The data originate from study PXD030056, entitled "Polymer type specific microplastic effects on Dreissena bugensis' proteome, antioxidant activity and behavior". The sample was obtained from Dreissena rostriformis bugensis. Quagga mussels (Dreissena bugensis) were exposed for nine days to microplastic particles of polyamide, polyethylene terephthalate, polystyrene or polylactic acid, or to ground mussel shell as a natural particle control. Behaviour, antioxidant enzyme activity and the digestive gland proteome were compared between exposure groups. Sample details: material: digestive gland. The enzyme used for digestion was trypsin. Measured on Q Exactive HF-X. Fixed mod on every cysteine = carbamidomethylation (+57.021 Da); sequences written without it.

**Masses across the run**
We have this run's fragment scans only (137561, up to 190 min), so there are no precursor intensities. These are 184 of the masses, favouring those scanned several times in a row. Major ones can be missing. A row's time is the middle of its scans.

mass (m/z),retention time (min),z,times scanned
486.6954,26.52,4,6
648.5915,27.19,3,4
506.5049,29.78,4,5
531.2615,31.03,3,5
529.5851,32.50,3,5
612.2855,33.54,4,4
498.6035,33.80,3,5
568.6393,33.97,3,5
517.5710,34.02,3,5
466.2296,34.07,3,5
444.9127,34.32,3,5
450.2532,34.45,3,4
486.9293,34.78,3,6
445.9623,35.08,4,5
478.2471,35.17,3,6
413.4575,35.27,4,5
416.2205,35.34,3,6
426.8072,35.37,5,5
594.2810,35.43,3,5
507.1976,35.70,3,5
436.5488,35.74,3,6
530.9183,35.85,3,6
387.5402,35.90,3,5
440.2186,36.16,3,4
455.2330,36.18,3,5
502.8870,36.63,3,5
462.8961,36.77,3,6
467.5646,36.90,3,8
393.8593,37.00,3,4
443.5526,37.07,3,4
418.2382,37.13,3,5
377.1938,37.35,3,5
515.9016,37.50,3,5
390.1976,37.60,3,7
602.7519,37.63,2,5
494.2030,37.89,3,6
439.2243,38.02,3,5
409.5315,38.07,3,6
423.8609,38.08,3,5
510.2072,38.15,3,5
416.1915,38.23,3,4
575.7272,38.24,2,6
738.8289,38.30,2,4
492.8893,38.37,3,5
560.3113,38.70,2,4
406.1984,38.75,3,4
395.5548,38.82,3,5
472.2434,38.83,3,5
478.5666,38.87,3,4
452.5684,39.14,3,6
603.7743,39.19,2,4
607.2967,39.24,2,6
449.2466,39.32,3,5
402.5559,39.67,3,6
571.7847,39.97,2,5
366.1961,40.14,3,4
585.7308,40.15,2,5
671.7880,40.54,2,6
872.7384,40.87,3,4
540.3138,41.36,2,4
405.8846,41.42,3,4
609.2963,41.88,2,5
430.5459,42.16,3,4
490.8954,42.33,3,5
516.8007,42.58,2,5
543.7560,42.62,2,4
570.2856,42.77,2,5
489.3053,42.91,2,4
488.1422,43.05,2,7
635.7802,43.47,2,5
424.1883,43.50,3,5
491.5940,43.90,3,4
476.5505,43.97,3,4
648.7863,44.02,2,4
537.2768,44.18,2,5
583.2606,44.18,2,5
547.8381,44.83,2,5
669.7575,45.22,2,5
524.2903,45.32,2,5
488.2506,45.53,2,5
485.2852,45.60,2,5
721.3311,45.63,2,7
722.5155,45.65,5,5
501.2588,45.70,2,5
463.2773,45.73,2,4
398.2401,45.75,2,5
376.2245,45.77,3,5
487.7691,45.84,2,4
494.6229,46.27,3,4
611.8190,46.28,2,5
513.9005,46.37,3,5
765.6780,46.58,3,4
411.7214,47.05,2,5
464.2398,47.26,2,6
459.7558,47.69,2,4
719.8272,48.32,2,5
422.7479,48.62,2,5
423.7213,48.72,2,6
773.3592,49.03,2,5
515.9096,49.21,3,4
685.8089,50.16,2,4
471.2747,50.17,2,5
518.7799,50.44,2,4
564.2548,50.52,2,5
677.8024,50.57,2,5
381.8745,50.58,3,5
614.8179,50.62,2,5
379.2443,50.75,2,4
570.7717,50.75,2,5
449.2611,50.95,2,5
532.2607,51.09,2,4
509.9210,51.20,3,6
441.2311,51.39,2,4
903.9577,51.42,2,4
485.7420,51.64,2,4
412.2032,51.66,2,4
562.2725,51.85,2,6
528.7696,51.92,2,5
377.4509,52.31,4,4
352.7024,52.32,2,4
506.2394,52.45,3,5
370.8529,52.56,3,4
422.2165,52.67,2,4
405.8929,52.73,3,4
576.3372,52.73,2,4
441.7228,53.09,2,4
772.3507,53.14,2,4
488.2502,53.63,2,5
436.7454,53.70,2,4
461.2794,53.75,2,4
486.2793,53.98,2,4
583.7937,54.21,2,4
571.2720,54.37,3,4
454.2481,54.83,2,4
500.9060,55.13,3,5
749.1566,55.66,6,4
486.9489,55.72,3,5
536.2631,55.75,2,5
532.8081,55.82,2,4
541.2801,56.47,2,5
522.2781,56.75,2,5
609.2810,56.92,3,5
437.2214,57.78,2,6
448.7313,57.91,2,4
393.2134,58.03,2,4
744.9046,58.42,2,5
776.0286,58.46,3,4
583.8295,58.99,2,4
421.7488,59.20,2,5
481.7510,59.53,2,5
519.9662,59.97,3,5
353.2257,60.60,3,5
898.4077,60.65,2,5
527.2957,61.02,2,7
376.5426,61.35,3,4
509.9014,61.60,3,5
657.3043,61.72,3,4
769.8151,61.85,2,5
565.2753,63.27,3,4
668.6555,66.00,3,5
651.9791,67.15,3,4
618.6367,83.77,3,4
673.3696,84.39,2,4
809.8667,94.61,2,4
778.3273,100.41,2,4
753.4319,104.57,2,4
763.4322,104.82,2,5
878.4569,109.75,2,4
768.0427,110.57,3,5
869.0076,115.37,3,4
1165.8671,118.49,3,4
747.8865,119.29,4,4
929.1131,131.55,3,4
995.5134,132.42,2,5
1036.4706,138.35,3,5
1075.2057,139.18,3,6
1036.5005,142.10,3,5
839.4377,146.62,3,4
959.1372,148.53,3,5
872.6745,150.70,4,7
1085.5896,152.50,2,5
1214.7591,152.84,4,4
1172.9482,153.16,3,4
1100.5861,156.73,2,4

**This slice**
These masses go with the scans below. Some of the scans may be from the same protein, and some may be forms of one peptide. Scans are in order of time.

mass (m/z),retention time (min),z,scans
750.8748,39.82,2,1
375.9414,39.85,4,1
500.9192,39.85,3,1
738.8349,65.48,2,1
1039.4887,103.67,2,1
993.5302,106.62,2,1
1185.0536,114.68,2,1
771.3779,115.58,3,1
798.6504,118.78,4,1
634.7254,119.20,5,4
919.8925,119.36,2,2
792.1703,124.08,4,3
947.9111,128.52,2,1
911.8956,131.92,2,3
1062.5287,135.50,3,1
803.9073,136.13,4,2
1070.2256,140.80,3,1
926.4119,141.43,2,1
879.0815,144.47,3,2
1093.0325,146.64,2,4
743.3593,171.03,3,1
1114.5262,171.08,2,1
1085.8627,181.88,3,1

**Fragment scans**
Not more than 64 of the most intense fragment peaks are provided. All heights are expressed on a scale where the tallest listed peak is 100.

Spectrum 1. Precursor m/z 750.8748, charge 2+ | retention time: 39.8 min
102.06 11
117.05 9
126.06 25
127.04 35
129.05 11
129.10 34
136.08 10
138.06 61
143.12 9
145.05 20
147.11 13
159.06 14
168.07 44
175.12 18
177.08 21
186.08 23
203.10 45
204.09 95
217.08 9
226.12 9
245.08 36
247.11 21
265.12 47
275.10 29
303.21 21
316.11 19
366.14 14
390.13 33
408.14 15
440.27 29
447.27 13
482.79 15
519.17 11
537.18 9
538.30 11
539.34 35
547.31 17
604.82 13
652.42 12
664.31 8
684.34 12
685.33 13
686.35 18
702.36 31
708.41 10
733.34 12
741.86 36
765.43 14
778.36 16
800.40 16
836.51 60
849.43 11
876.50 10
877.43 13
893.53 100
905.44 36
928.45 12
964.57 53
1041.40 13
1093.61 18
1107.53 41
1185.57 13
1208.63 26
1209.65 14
Peaks accounted for: y1 = 147.11, y2 = 303.21, y3 = 440.27, y4 = 539.34, y5 = 652.42, y7 = 836.51, y8 = 893.53, y8^2 = 447.27, y9 = 964.57, y9^2 = 482.79, y10 = 1093.61, y10^2 = 547.31, y11 = 1208.63, y11^2 = 604.82, y12^2 = 686.35, b3 = 408.14, b4 = 537.18, y1-18 = 129.10, y8-17 = 876.50, y10-18^2 = 538.30, b2-18 = 275.10, b3-18 = 390.13, b4-18 = 519.17, a1 = 102.06, a2 = 265.12, precursor-18^2 = 741.86, DE-28 internal = 217.08, AGP internal = 226.12, DE internal = 245.08, DEA internal = 316.11, immonium Y = 136.08
Best match: EYDEAGPSIVHRK (prob. 0.99)
From: a variant or close relative of Uncharacterized protein (DPMN_090898, A0A9D4L125, Dreissena polymorpha)

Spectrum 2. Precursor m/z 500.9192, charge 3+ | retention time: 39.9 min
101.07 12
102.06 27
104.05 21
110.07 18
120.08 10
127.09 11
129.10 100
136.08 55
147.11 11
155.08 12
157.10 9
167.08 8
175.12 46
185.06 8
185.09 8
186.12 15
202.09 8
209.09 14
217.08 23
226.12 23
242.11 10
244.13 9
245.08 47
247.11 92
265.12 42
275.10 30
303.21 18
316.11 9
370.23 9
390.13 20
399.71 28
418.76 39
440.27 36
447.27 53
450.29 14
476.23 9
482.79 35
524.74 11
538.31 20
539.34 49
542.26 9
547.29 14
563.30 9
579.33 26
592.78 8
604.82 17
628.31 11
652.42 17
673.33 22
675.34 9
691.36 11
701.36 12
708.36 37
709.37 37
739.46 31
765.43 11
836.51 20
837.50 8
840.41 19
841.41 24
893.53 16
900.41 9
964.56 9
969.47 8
Same neutral mass as scan 1, at another charge and at about the same time. Shared peaks include scan 1's y4, y5, y7, y8, y8^2, y9, y9^2 and y11^2.
Peaks accounted for: y1 = 147.11, y2 = 303.21, y3 = 440.27, y4 = 539.34, y5 = 652.42, y6 = 739.46, y6^2 = 370.23, y7 = 836.51, y7^2 = 418.76, y8 = 893.53, y8^2 = 447.27, y9 = 964.56, y9^2 = 482.79, y11^2 = 604.82, y1-18 = 129.10, y10-18^2 = 538.31, b2-18 = 275.10, b3-18 = 390.13, a1 = 102.06, a2 = 265.12, GP-28 internal = 127.09, GP internal = 155.08, PS-28 internal = 157.10, PS-18 internal = 167.08, PS internal = 185.09, DE-28 internal = 217.08, AGP internal = 226.12, GPS internal = 242.11, DE internal = 245.08, DEA internal = 316.11, immonium H = 110.07, immonium Y = 136.08
Best match: EYDEAGPSIVHRK (prob. 0.99)
From: a variant or close relative of Uncharacterized protein (DPMN_090898, A0A9D4L125, Dreissena polymorpha)

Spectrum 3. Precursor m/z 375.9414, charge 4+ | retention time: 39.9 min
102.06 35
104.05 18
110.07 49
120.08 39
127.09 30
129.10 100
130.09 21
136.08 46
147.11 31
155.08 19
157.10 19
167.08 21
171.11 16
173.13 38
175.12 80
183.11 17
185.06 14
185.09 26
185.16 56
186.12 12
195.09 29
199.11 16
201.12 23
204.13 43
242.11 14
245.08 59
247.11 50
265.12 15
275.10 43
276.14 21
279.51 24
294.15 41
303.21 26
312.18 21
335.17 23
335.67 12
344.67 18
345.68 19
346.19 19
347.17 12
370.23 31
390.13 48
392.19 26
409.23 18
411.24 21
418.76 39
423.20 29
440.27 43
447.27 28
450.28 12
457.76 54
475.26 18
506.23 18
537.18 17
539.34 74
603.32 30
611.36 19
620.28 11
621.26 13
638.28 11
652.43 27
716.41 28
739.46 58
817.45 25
Same neutral mass as scan 2, at another charge and at about the same time. Recurring here: that scan's y2, y3, y4, y5, y6, y6^2, y7^2 and y8^2.
Peaks accounted for: y1 = 147.11, y2 = 303.21, y3 = 440.27, y4 = 539.34, y5 = 652.43, y6 = 739.46, y6^2 = 370.23, y7^2 = 418.76, y7^3 = 279.51, y8^2 = 447.27, b4 = 537.18, y1-18 = 129.10, y1-17 = 130.09, b2-18 = 275.10, b3-18 = 390.13, a1 = 102.06, a2 = 265.12, GPS internal = 242.11, immonium H = 110.07, immonium Y = 136.08
Best match: EYDEAGPSIVHRK (prob. 0.99)
From: a variant or close relative of Uncharacterized protein (DPMN_090898, A0A9D4L125, Dreissena polymorpha)

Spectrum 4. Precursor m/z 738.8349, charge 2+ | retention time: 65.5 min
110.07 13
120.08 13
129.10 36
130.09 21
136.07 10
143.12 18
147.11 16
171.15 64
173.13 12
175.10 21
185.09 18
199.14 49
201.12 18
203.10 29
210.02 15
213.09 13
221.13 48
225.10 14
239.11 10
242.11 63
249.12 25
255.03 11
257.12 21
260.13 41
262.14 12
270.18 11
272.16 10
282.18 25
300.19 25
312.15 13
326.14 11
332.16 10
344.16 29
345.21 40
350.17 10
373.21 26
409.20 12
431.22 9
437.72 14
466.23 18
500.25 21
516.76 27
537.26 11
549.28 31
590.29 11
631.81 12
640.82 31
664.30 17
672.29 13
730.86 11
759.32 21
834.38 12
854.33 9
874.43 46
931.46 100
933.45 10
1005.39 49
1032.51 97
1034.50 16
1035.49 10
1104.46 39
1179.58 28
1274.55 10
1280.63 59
Peaks accounted for: y2 = 257.12, y3 = 344.16, y5 = 500.25, y7 = 672.29, y8 = 759.32, y10 = 1005.39, y11 = 1104.46, b2 = 203.10, b3 = 260.13, b4 = 373.21, y2-18 = 239.11, y3-18 = 326.14, b2-18 = 185.09, b3-18 = 242.11, a2 = 175.10, a4 = 345.21, GIV internal = 270.18, TGI internal = 272.16, immonium H = 110.07
Best match: TTGIVMDSGDGVSHT (prob. 0.99)
From: Uncharacterized protein (DPMN_090898, A0A9D4L125, Dreissena polymorpha)

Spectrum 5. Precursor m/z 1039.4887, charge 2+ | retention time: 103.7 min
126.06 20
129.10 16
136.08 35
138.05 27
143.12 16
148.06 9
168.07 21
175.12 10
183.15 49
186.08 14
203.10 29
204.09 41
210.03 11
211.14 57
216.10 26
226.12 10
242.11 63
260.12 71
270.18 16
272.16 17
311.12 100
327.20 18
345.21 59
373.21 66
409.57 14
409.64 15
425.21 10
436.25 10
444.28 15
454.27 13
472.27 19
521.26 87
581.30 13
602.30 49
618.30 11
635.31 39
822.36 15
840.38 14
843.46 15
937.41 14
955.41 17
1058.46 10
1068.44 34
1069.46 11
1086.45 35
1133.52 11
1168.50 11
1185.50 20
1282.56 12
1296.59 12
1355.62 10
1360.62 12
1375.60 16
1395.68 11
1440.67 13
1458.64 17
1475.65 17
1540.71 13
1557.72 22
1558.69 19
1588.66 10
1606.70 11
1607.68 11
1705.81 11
Compared with scan 4, the neutral mass is about 601.31 Da heavier. The peaks in common include scan 4's b2, b3 and b4. Shifted by that mass: that scan's y8 to 1360.62 (y13 here), y10 to 1606.70 (y15 here).
Peaks accounted for: y1 = 148.06, y2 = 311.12, y4 = 521.26, y13 = 1360.62, y14 = 1475.65, y15 = 1606.70, b2 = 203.10, b3 = 260.12, b4 = 373.21, b5 = 472.27, b12 = 1133.52, b15 = 1458.64, b16 = 1557.72, b3-18 = 242.11, b5-18 = 454.27, a4 = 345.21, a5 = 444.28, GIV internal = 270.18, immonium Y = 136.08
Best match: TTGIVMDSGDGVSHTVPIYE (prob. 0.99)
From: Uncharacterized protein (DPMN_090898, A0A9D4L125, Dreissena polymorpha)

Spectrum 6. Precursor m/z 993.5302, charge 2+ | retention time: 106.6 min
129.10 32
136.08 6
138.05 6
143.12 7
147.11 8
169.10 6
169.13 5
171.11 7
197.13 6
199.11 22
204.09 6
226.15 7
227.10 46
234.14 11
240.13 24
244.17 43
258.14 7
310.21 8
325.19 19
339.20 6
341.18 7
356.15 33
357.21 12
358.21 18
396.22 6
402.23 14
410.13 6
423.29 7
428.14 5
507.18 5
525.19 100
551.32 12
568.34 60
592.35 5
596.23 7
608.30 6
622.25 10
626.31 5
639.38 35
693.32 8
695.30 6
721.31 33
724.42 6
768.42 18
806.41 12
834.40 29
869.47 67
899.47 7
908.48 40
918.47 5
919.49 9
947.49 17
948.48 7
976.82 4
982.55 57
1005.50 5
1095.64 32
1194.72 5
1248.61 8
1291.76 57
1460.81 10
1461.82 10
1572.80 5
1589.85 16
Peaks accounted for: y1 = 147.11, y2 = 244.17, y3 = 358.21, y5 = 568.34, y6 = 639.38, y7 = 768.42, y8 = 869.47, y9 = 982.55, y10 = 1095.64, y13 = 1460.81, y14 = 1589.85, y16^2 = 908.48, b2 = 171.11, y1-18 = 129.10, y2-18 = 226.15, y3-17 = 341.18, y5-17 = 551.32, y16-18^2 = 899.47, a2 = 143.12, AP internal = 169.10, PE-28 internal = 199.11, PE internal = 227.10, PLN internal = 325.19, PEE internal = 356.15, APLN internal = 396.22, EEHT(fo) internal = 525.19, PEEHT(fo) internal = 622.25, y13 isotope = 1461.82
Best match: VAPEEHT(fo)VLLTEAPLNPK (prob. 0.85)
From: a variant or close relative of Uncharacterized protein (DPMN_090898, A0A9D4L125, Dreissena polymorpha)

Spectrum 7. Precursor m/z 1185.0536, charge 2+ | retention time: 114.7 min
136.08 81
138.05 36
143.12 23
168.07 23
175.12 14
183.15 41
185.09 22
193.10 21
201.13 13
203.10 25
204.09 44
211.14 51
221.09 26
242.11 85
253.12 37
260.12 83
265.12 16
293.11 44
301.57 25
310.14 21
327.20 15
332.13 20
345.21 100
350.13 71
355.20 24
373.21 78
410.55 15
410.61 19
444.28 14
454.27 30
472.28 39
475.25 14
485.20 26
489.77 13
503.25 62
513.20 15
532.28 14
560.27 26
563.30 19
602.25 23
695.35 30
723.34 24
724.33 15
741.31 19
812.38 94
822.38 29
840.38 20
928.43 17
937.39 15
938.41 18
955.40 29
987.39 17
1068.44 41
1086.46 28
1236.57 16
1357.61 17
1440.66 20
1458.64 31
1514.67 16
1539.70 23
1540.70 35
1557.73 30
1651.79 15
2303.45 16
Against scan 5, the neutral mass is about 291.13 Da heavier. Shared peaks include scan 5's b2, b3, b4, b5, b15 and b16. Shifted by that mass: scan 5's y2 to 602.25 (y5 here), y4 to 812.38 (y7 here).
Peaks accounted for: y2 = 253.12, y3 = 310.14, y5 = 602.25, y7 = 812.38, y11 = 1236.57, b2 = 203.10, b3 = 260.12, b4 = 373.21, b5 = 472.28, b14 = 1357.61, b15 = 1458.64, b16 = 1557.73, b2-18 = 185.09, b3-18 = 242.11, b4-18 = 355.20, b5-18 = 454.27, b15-18 = 1440.66, b16-18 = 1539.70, a4 = 345.21, a5 = 444.28, PI-28 internal = 183.15, GY-28 internal = 193.10, PI internal = 211.14, GY internal = 221.09, YE-28 internal = 265.12, YE internal = 293.11, YEG-18 internal = 332.13, YEG internal = 350.13, PIYE internal = 503.25, YEGY internal = 513.20, PIYEG internal = 560.27, immonium Y = 136.08, b16-18 isotope = 1540.70
Best match: TTGIVMDSGDGVSHTVPIYEGYA (prob. 0.99)
From: Uncharacterized protein (DPMN_090898, A0A9D4L125, Dreissena polymorpha)

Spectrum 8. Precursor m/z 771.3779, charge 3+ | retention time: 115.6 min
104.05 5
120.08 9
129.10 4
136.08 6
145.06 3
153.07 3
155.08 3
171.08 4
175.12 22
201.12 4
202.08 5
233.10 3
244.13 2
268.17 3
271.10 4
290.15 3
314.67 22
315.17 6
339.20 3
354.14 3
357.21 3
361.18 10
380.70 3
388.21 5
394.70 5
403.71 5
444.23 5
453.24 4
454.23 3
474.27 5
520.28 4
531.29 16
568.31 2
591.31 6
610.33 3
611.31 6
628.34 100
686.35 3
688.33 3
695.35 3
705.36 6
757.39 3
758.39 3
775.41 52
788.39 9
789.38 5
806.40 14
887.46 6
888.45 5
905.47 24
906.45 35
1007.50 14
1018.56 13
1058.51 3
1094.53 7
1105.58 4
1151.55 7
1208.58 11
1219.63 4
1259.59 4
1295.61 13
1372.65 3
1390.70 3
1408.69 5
Peaks accounted for: none made
Best match: none found

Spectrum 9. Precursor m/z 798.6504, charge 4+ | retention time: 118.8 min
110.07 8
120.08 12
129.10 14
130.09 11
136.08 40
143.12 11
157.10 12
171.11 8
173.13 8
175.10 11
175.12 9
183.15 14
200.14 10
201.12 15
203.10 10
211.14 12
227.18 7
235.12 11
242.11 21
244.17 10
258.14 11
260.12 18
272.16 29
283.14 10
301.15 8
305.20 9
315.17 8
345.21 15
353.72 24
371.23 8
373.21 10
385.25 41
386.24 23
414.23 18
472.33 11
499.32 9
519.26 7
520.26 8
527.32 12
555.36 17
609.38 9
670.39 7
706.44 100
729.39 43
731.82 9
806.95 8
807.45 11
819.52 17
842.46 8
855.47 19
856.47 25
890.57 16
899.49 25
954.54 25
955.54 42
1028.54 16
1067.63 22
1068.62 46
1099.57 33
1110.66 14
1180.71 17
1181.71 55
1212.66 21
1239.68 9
Peaks accounted for: y1 = 175.12, y4 = 472.33, y5 = 609.38, y5^2 = 305.20, y6 = 706.44, y6^2 = 353.72, y7 = 819.52, y8 = 890.57, y9^2 = 527.32, y10 = 1110.66, y11 = 1239.68, y14^2 = 806.95, y15^2 = 856.47, b2 = 203.10, b3 = 260.12, b4 = 373.21, y6-17^2 = 345.21, b3-18 = 242.11, b15-18^2 = 731.82, TGI internal = 272.16, TGIV internal = 371.23, immonium H = 110.07, immonium Y = 136.08, y14^2 isotope = 807.45
Best match: TTGIVMDSGDGVSHTVPIYEGYALPHAILR and a sodium ion in place of a proton (+21.982 Da), position not fixed by the fragments (prob. 0.40)
From: Uncharacterized protein (DPMN_090898, A0A9D4L125, Dreissena polymorpha), if the peptide is right

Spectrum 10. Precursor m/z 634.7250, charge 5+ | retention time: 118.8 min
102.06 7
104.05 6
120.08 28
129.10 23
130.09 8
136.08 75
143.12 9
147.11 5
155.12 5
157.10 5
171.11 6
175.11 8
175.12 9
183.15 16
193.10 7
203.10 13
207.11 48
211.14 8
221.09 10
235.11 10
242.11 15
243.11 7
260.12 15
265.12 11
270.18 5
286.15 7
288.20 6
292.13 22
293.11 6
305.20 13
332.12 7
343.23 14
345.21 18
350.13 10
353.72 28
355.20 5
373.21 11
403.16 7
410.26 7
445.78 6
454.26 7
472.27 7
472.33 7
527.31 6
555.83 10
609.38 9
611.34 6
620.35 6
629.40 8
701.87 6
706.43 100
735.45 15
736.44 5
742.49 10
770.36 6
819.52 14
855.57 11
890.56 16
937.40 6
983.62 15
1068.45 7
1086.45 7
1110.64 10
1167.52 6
Relative to scan 7, the neutral mass is about 800.50 Da heavier. Recurring here: scan 7's b2, b3, b4 and b5. Shifted by that mass: that scan's y3 to 1110.64 (y10 here).
Peaks accounted for: y1 = 175.12, y2 = 288.20, y4 = 472.33, y5 = 609.38, y5^2 = 305.20, y6 = 706.43, y6^2 = 353.72, y7 = 819.52, y7^2 = 410.26, y8 = 890.56, y8^2 = 445.78, y9^2 = 527.31, y10 = 1110.64, y10^2 = 555.83, y11^2 = 620.35, y12^2 = 701.87, b2 = 203.10, b3 = 260.12, b4 = 373.21, b5 = 472.27, y11-18^2 = 611.34, b3-18 = 242.11, b4-18 = 355.20, b5-18 = 454.26, b16-18^2 = 770.36, a2 = 175.11, a4 = 345.21, GV-28 internal = 129.10, GI-28 internal = 143.12, GV internal = 157.10, GI internal = 171.11, PI-28 internal = 183.15, GY-28 internal = 193.10, YA-28 internal = 207.11, PI internal = 211.14, GY internal = 221.09, YA internal = 235.11, YE-28 internal = 265.12, GIV internal = 270.18, GYA internal = 292.13, YE internal = 293.11, YEG-18 internal = 332.12, YEG internal = 350.13, immonium E = 102.06, immonium M = 104.05, immonium Y = 136.08
Best match: TTGIVMDSGDGVSHTVPIYEGYALPHAILR (prob. 0.99)
From: Uncharacterized protein (DPMN_090898, A0A9D4L125, Dreissena polymorpha)

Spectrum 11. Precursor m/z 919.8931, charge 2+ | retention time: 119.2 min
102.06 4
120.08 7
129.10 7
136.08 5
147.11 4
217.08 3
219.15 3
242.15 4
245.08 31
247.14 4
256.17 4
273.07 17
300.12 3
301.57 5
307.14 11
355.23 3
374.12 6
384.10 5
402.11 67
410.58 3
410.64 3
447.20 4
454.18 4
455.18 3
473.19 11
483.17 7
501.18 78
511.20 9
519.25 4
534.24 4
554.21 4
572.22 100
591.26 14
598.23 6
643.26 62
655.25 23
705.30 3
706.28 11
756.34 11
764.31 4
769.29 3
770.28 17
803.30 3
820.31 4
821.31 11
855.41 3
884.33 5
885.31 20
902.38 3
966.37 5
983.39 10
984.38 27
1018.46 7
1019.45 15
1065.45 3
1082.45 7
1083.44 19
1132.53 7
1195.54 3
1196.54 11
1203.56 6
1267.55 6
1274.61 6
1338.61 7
Peaks accounted for: y1 = 147.11, y2 = 307.14, y3 = 454.18, y4 = 511.20, y5 = 598.23, y6 = 655.25, y7 = 769.29, y8 = 884.33, y9 = 983.39, y10 = 1082.45, y11 = 1195.54, y1-18 = 129.10, y4-64 = 447.20, y5-64 = 534.24, y6-64 = 591.26, y7-64 = 705.30, y9-17 = 966.37, y10-64 = 1018.46, y10-17 = 1065.45
Best match: DDGDVAALVVDNGSGM(ox)CK (prob. 0.90)
From: Uncharacterized protein (DPMN_090898, A0A9D4L125, Dreissena polymorpha)

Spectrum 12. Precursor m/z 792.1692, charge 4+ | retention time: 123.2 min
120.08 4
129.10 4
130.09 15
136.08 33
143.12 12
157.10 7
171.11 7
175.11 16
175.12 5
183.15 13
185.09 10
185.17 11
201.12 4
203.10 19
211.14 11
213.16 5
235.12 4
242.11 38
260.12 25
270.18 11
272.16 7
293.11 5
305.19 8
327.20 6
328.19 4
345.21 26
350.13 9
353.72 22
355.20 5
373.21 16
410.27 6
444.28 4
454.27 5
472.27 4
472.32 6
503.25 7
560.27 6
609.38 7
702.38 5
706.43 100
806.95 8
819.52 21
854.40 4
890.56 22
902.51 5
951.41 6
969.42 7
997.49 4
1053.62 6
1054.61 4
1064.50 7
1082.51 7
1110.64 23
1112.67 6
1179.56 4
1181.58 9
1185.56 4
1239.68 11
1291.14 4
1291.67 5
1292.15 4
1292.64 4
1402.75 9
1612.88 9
Peaks accounted for: y1 = 175.12, y4 = 472.32, y5 = 609.38, y5^2 = 305.19, y6 = 706.43, y6^2 = 353.72, y7 = 819.52, y7^2 = 410.27, y8 = 890.56, y9 = 1053.62, y10 = 1110.64, y11 = 1239.68, y12 = 1402.75, y14 = 1612.88, y14^2 = 806.95, b2 = 203.10, b3 = 260.12, b4 = 373.21, b2-18 = 185.09, b3-18 = 242.11, b4-18 = 355.20, b5-18 = 454.27, a2 = 175.11, a4 = 345.21, GV-28 internal = 129.10, GI-28 internal = 143.12, GV internal = 157.10, GI internal = 171.11, PI-28 internal = 183.15, IV-28 internal = 185.17, VT internal = 201.12, PI internal = 211.14, IV internal = 213.16, PH internal = 235.12, GIV internal = 270.18, TGI internal = 272.16, YE internal = 293.11, VLD internal = 328.19, YEG internal = 350.13, PIYE internal = 503.25, PIYEG internal = 560.27, immonium Y = 136.08
Best match: TTGIVLDSGDGVTHTVPIYEGYALPHAILR (prob. 0.99)
From: a variant or close relative of Uncharacterized protein (DPMN_090898, A0A9D4L125, Dreissena polymorpha)

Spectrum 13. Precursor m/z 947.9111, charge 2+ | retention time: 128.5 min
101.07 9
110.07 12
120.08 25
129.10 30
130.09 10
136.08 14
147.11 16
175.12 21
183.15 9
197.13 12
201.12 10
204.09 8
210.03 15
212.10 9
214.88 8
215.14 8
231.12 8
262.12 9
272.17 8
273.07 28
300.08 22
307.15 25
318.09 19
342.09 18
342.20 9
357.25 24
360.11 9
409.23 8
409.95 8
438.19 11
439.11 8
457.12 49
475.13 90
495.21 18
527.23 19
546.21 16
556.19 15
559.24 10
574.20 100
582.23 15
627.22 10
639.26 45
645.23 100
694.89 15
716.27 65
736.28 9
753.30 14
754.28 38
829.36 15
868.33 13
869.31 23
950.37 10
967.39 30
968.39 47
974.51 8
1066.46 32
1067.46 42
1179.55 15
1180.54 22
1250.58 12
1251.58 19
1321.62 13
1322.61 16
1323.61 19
Peaks accounted for: none made
Best match: unassigned

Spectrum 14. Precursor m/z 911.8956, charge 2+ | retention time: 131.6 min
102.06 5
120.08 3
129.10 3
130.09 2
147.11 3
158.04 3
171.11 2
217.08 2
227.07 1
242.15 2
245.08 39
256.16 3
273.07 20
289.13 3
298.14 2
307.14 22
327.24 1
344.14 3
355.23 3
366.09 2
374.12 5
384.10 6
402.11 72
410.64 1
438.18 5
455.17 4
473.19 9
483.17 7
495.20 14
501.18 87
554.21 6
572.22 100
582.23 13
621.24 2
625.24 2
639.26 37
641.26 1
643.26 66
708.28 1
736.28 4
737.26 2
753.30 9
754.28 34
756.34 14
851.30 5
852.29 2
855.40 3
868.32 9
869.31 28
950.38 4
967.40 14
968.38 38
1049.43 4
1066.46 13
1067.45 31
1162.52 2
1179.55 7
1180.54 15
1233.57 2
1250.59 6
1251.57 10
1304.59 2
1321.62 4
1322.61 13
Compared with scan 11, the neutral mass is about 16.00 Da lighter. Shared peaks include scan 11's y1 and y2. Shifted by that mass: that scan's y3 to 438.18, y4 to 495.20, y5 to 582.23, y6 to 639.26, y7 to 753.30.
Peaks accounted for: y1 = 147.11, y2 = 307.14, y3 = 438.18, y4 = 495.20, y5 = 582.23, y6 = 639.26, y7 = 753.30, y8 = 868.32, y9 = 967.40, y10 = 1066.46, y11 = 1179.55, y12 = 1250.59, y13 = 1321.62, y1-18 = 129.10, y1-17 = 130.09, y2-18 = 289.13, y7-17 = 736.28, y8-17 = 851.30, y9-17 = 950.38, y10-17 = 1049.43, y11-17 = 1162.52, y13-17 = 1304.59, VAA internal = 242.15, AAL internal = 256.16, VAAL internal = 355.23
Best match: DDGDVAALVVDNGSGMCK (prob. 0.99)
From: Uncharacterized protein (DPMN_090898, A0A9D4L125, Dreissena polymorpha)

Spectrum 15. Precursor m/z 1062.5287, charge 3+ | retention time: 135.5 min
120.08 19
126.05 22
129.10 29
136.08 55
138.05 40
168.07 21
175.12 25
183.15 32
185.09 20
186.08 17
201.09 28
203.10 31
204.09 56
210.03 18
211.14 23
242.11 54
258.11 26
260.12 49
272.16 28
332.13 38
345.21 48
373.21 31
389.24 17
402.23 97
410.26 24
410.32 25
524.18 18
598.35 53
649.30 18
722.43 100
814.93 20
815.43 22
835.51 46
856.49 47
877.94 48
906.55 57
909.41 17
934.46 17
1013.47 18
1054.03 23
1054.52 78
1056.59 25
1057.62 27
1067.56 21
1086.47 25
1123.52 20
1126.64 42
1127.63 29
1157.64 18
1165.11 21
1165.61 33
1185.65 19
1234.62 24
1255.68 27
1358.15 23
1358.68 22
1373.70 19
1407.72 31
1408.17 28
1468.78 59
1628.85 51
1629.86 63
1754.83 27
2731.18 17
Peaks accounted for: y1 = 175.12, y6 = 722.43, y7 = 835.51, y8 = 906.55, y10 = 1126.64, y11 = 1255.68, y14 = 1628.85, y23^2 = 1234.62, b2 = 203.10, b3 = 260.12, b4 = 373.21, y19-18^2 = 1067.56, b2-18 = 185.09, b3-18 = 242.11, a4 = 345.21, TGI internal = 272.16, immonium Y = 136.08, y14 isotope = 1629.86
Best match: TTGIVMDSGDGVSHTVPIYEGYALP(ox)HAILR (prob. 0.20) / TTGIVMDSGDGVSHTVPIYEGYALPH(ox)AILR (prob. 0.15)
Localization is not certain.
From: Uncharacterized protein (DPMN_090898, A0A9D4L125, Dreissena polymorpha), if the peptide is right

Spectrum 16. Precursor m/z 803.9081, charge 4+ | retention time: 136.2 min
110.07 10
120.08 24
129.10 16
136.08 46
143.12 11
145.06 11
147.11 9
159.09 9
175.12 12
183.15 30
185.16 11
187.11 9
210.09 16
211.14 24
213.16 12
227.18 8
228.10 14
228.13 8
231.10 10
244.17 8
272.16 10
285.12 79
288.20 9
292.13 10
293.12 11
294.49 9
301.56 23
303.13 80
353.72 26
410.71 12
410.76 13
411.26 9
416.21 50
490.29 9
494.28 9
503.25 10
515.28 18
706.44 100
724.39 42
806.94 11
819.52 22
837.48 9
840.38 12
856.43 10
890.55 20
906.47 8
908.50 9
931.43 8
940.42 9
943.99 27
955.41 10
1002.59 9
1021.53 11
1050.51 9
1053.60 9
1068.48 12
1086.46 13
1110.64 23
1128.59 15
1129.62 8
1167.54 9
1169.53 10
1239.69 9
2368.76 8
Peaks accounted for: y1 = 175.12, y2 = 288.20, y6 = 706.44, y6^2 = 353.72, y7 = 819.52, y8 = 890.55, y9 = 1053.60, y10 = 1110.64, y11 = 1239.69, y14^2 = 806.94, y24^3 = 856.43, b1 = 145.06, b3 = 303.13, b4 = 416.21, b5 = 515.28, b2-18 = 228.10, b3-18 = 285.12, b17-18^2 = 840.38, PI-28 internal = 183.15, IV-28 internal = 185.16, VS internal = 187.11, PI internal = 211.14, IV internal = 213.16, IL internal = 227.18, TGI internal = 272.16, GYA internal = 292.13, TVPI internal = 411.26, PIYE internal = 503.25, immonium H = 110.07, immonium Y = 136.08
Best match: (carb)-TTGIVMDSGDGVSHTVPIYEGYALPHAILR (prob. 0.40)
From: Uncharacterized protein (DPMN_090898, A0A9D4L125, Dreissena polymorpha), if the peptide is right

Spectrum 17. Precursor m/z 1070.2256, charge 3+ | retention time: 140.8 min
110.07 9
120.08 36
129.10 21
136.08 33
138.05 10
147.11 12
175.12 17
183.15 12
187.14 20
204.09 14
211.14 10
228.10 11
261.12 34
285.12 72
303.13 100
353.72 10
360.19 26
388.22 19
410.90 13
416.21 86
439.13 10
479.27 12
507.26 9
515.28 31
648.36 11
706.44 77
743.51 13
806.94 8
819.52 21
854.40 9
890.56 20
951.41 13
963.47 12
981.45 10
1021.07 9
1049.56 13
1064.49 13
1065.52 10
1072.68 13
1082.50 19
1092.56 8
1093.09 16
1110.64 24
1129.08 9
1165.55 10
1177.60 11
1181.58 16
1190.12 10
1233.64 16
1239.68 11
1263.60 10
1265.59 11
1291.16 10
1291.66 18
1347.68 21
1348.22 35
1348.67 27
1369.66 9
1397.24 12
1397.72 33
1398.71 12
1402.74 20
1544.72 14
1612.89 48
Peaks accounted for: y1 = 175.12, y6 = 706.44, y6^2 = 353.72, y7 = 819.52, y8 = 890.56, y10 = 1110.64, y11 = 1239.68, y12 = 1402.74, y14 = 1612.89, y14^2 = 806.94, y22^2 = 1190.12, y23^2 = 1233.64, y24^2 = 1291.16, y25^2 = 1347.68, y26^2 = 1397.24, b3 = 303.13, b4 = 416.21, b5 = 515.28, b2-18 = 228.10, b3-18 = 285.12, b25-18^2 = 1291.66, a4 = 388.22, PI-28 internal = 183.15, PI internal = 211.14, immonium H = 110.07, immonium Y = 136.08
Best match: (carb)-TTGIVLDSGDGVTHTVPIYEGYALPHAILR (prob. 0.40)
From: a variant or close relative of Uncharacterized protein (DPMN_090898, A0A9D4L125, Dreissena polymorpha), if the peptide is right

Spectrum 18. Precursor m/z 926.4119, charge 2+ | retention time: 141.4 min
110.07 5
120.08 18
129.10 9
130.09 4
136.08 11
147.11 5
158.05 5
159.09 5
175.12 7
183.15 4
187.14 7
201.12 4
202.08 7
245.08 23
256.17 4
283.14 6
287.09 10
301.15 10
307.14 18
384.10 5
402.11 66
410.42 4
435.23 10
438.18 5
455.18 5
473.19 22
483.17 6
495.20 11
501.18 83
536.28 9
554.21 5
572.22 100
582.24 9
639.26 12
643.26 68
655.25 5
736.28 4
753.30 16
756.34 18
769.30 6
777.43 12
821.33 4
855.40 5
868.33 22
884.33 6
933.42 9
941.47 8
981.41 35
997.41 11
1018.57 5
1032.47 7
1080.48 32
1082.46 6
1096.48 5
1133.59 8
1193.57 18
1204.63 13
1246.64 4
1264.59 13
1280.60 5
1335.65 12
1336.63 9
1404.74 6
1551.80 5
Peaks accounted for: y1 = 147.11, y2 = 307.14, y3 = 438.18, y4 = 495.20, y5 = 582.24, y6 = 639.26, y7 = 753.30, y8 = 868.33, y9 = 981.41, y10 = 1080.48, y11 = 1193.57, y1-18 = 129.10, y1-17 = 130.09, y7-17 = 736.28, GSG internal = 202.08, immonium F = 120.08
Best match: DSDFPPIVLDNGSGMCK (prob. 0.99)
From: a variant or close relative of Uncharacterized protein (DPMN_090898, A0A9D4L125, Dreissena polymorpha)

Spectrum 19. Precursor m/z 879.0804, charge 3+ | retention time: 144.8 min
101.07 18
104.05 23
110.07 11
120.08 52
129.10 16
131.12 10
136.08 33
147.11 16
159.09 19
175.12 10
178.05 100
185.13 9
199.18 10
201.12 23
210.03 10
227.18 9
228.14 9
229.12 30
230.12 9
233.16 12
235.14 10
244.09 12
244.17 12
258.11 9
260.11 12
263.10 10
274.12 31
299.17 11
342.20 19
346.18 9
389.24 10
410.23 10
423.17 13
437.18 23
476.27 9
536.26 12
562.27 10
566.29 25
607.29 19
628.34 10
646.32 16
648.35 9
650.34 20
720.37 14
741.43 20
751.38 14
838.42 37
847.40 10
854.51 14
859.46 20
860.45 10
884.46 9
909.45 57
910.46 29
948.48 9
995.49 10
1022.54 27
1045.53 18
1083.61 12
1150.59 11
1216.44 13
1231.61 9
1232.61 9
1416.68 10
Peaks accounted for: y1 = 147.11, y3 = 389.24, y4 = 476.27, y6 = 650.34, y7 = 751.38, y8 = 838.42, y9 = 909.45, y10 = 1022.54, y11 = 1150.59, b2 = 274.12, b3 = 437.18, b4 = 536.26, b5 = 607.29, b6 = 720.37, y1-18 = 129.10, CYV internal = 423.17, immonium Q = 101.07, immonium M = 104.05, immonium F = 120.08, immonium Y = 136.08
Best match: LCYVALDFDQEMQIASTSSSLEK (prob. 0.99)
From: a variant or close relative of Uncharacterized protein (DPMN_090898, A0A9D4L125, Dreissena polymorpha)

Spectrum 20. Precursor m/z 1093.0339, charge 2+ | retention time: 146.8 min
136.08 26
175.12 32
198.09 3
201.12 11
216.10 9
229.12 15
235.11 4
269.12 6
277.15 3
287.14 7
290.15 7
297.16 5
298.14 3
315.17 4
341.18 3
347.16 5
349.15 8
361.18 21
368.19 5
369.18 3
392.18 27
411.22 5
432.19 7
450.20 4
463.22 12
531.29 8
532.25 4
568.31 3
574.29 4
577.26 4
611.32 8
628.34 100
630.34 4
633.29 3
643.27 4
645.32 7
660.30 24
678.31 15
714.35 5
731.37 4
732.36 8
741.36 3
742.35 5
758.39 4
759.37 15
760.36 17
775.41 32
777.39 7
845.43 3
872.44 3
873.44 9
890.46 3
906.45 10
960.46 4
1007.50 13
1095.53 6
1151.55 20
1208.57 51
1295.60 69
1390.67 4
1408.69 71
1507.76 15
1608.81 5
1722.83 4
Peaks accounted for: y1 = 175.12, y2 = 290.15, y3 = 361.18, y5 = 531.29, y6 = 628.34, y7 = 775.41, y8 = 906.45, y9 = 1007.50, y11 = 1151.55, y12 = 1208.57, y13 = 1295.60, y14 = 1408.69, y15 = 1507.76, y16 = 1608.81, b2 = 229.12, b3 = 392.18, b4 = 463.22, b5 = 577.26, b6 = 678.31, b8 = 890.46, y6-17 = 611.32, y7-17 = 758.39, y14-18 = 1390.67, b6-18 = 660.30, b7-18 = 759.37, b7-17 = 760.36, b8-18 = 872.44, b8-17 = 873.44, b9-17 = 960.46, a2 = 201.12, NT-18 internal = 198.09, NT internal = 216.10, YA internal = 235.11, ANT-18 internal = 269.12, LY internal = 277.15, ANT internal = 287.14, NTV-18 internal = 297.16, NTV internal = 315.17, YAN internal = 349.15, YANT internal = 450.20, immonium Y = 136.08
Best match: DLYANTVLSGGSTMFPGIADR (prob. 0.99)
From: a variant or close relative of Uncharacterized protein (DPMN_090898, A0A9D4L125, Dreissena polymorpha)

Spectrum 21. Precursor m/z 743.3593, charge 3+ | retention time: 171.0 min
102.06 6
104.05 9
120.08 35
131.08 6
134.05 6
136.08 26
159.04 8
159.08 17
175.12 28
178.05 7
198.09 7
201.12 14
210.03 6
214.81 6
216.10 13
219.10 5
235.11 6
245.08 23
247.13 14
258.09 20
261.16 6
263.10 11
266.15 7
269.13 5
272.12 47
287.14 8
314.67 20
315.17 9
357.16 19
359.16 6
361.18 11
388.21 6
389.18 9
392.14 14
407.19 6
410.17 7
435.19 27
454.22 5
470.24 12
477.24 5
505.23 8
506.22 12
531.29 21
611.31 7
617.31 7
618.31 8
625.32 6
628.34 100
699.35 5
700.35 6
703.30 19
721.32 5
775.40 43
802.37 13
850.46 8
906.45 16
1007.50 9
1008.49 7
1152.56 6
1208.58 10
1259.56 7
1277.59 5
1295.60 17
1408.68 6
Against scan 20, this peptide measures about 43.00 Da heavier. Recurring here: that scan's y5, y6, y7, y8, y9, y12, y13 and y14. Shifted by that mass: scan 20's b2 to 272.12, b3 to 435.19, b4 to 506.22, b6 to 721.32.
Peaks accounted for: y1 = 175.12, y3 = 361.18, y5 = 531.29, y5^2 = 266.15, y6 = 628.34, y6^2 = 314.67, y7 = 775.40, y7^2 = 388.21, y8 = 906.45, y9 = 1007.50, y12 = 1208.58, y13 = 1295.60, y14 = 1408.68, b1 = 159.04, b2 = 272.12, b3 = 435.19, b4 = 506.22, b6 = 721.32, y6-17 = 611.31, y13-18 = 1277.59, b6-18 = 703.30, b7-18 = 802.37, a3 = 407.19, NT-18 internal = 198.09, TV internal = 201.12, NT internal = 216.10, YA internal = 235.11, ANT-18 internal = 269.13, ANT internal = 287.14, NTV internal = 315.17, immonium M = 104.05, immonium F = 120.08, immonium Y = 136.08
Best match: (carb)-DLYANTVLSGGSTMFPGIADR (prob. 0.90)
From: a variant or close relative of Uncharacterized protein (DPMN_090898, A0A9D4L125, Dreissena polymorpha)

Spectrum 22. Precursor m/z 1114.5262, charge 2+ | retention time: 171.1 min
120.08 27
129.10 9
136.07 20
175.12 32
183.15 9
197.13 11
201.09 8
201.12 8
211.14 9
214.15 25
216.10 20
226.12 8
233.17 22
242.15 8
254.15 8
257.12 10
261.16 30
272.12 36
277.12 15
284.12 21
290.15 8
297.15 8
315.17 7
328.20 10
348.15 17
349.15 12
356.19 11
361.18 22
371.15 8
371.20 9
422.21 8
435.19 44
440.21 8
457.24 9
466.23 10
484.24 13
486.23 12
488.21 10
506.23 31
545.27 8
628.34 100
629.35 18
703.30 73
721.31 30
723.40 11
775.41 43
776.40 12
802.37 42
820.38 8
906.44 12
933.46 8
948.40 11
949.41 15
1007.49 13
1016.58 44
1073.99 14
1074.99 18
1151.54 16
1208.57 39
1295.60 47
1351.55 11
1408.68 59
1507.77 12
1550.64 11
Same neutral mass as scan 21, at another charge and at about the same time. The peaks in common include that scan's y3, y6, y7, y8, y9, y12, y13 and y14.
Peaks accounted for: y1 = 175.12, y2 = 290.15, y3 = 361.18, y6 = 628.34, y7 = 775.41, y8 = 906.44, y9 = 1007.49, y11 = 1151.54, y12 = 1208.57, y13 = 1295.60, y14 = 1408.68, y15 = 1507.77, b2 = 272.12, b3 = 435.19, b4 = 506.23, b6 = 721.31, b7 = 820.38, b8 = 933.46, y4-17 = 457.24, b4-18 = 488.21, b6-18 = 703.30, b7-18 = 802.37, TV internal = 201.12, NT internal = 216.10, GIA internal = 242.15, NTV-18 internal = 297.15, NTV internal = 315.17, YAN internal = 349.15, immonium F = 120.08, immonium Y = 136.07
Best match: (carb)-DLYANTVLSGGSTMFPGIADR (prob. 0.85)
From: a variant or close relative of Uncharacterized protein (DPMN_090898, A0A9D4L125, Dreissena polymorpha)

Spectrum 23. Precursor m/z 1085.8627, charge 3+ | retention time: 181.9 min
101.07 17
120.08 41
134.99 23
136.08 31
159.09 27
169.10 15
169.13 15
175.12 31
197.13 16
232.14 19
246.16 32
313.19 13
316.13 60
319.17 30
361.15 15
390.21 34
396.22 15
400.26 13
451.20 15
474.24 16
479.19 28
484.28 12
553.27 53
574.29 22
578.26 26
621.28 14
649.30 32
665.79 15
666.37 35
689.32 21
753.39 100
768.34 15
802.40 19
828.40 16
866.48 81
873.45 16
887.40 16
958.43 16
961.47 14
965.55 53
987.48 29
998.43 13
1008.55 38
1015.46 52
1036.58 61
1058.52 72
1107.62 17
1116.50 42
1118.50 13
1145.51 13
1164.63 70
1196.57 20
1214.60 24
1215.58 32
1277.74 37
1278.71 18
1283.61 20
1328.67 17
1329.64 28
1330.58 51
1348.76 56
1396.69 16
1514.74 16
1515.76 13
Peaks accounted for: y1 = 175.12, y2 = 232.14, y3 = 319.17, y4 = 390.21, y5 = 553.27, y6 = 666.37, y7 = 753.39, y8 = 866.48, y9 = 965.55, y10 = 1036.58, y11 = 1164.63, y12 = 1277.74, y13 = 1348.76, b3 = 361.15, b4 = 474.24, b5 = 621.28, b6 = 768.34, b8 = 998.43, b9 = 1145.51, PA internal = 169.10, AIQ internal = 313.19, immonium Q = 101.07, immonium F = 120.08, immonium Y = 136.08
Best match: MTQIM(ox)FETFNSPAMYVAIQAVLSLYASGR (prob. 0.95)
From: Uncharacterized protein (DPMN_090898, A0A9D4L125, Dreissena polymorpha)

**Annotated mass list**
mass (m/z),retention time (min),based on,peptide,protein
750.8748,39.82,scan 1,EYDEAGPSIVHRK,a variant or close relative of Uncharacterized protein (A0A9D4L125)
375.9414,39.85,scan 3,EYDEAGPSIVHRK,a variant or close relative of Uncharacterized protein (A0A9D4L125)
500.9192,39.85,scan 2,EYDEAGPSIVHRK,a variant or close relative of Uncharacterized protein (A0A9D4L125)
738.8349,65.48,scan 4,TTGIVMDSGDGVSHT,Uncharacterized protein (A0A9D4L125)
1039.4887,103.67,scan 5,TTGIVMDSGDGVSHTVPIYE,Uncharacterized protein (A0A9D4L125)
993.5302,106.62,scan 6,VAPEEHT(fo)VLLTEAPLNPK,a variant or close relative of Uncharacterized protein (A0A9D4L125)
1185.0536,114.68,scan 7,TTGIVMDSGDGVSHTVPIYEGYA,Uncharacterized protein (A0A9D4L125)
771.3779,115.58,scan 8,not assigned,-
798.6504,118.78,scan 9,TTGIVMDSGDGVSHTVPIYEGYALPHAILR with a sodium ion in place of a proton (+21.982 Da) (unlocalised) (only a guess),"Uncharacterized protein (A0A9D4L125), if the peptide is right"
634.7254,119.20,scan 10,TTGIVMDSGDGVSHTVPIYEGYALPHAILR,Uncharacterized protein (A0A9D4L125)
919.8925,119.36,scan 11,DDGDVAALVVDNGSGM(ox)CK,Uncharacterized protein (A0A9D4L125)
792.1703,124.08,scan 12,TTGIVLDSGDGVTHTVPIYEGYALPHAILR,a variant or close relative of Uncharacterized protein (A0A9D4L125)
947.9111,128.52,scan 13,not assigned,-
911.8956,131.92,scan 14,DDGDVAALVVDNGSGMCK,Uncharacterized protein (A0A9D4L125)
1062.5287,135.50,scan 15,TTGIVMDSGDGVSHTVPIYEGYALP(ox)HAILR (only a guess),"Uncharacterized protein (A0A9D4L125), if the peptide is right"
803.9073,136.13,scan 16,(carb)-TTGIVMDSGDGVSHTVPIYEGYALPHAILR (only a guess),"Uncharacterized protein (A0A9D4L125), if the peptide is right"
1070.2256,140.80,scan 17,(carb)-TTGIVLDSGDGVTHTVPIYEGYALPHAILR (only a guess),"a variant or close relative of Uncharacterized protein (A0A9D4L125), if the peptide is right"
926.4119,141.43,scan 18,DSDFPPIVLDNGSGMCK,a variant or close relative of Uncharacterized protein (A0A9D4L125)
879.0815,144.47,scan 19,LCYVALDFDQEMQIASTSSSLEK,a variant or close relative of Uncharacterized protein (A0A9D4L125)
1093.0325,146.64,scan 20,DLYANTVLSGGSTMFPGIADR,a variant or close relative of Uncharacterized protein (A0A9D4L125)
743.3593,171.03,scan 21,(carb)-DLYANTVLSGGSTMFPGIADR,a variant or close relative of Uncharacterized protein (A0A9D4L125)
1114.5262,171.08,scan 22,(carb)-DLYANTVLSGGSTMFPGIADR,a variant or close relative of Uncharacterized protein (A0A9D4L125)
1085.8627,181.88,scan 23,MTQIM(ox)FETFNSPAMYVAIQAVLSLYASGR,Uncharacterized protein (A0A9D4L125)

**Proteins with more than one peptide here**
- Scans 1, 2, 3, 4, 5, 6, 7, 10, 11, 12, 14, 18, 19, 20, 21, 22 and 23: 12 peptides of Uncharacterized protein (DPMN_090898, A0A9D4L125, Dreissena polymorpha) or of its close relatives. Scans 9, 15, 16 and 17 may belong here too.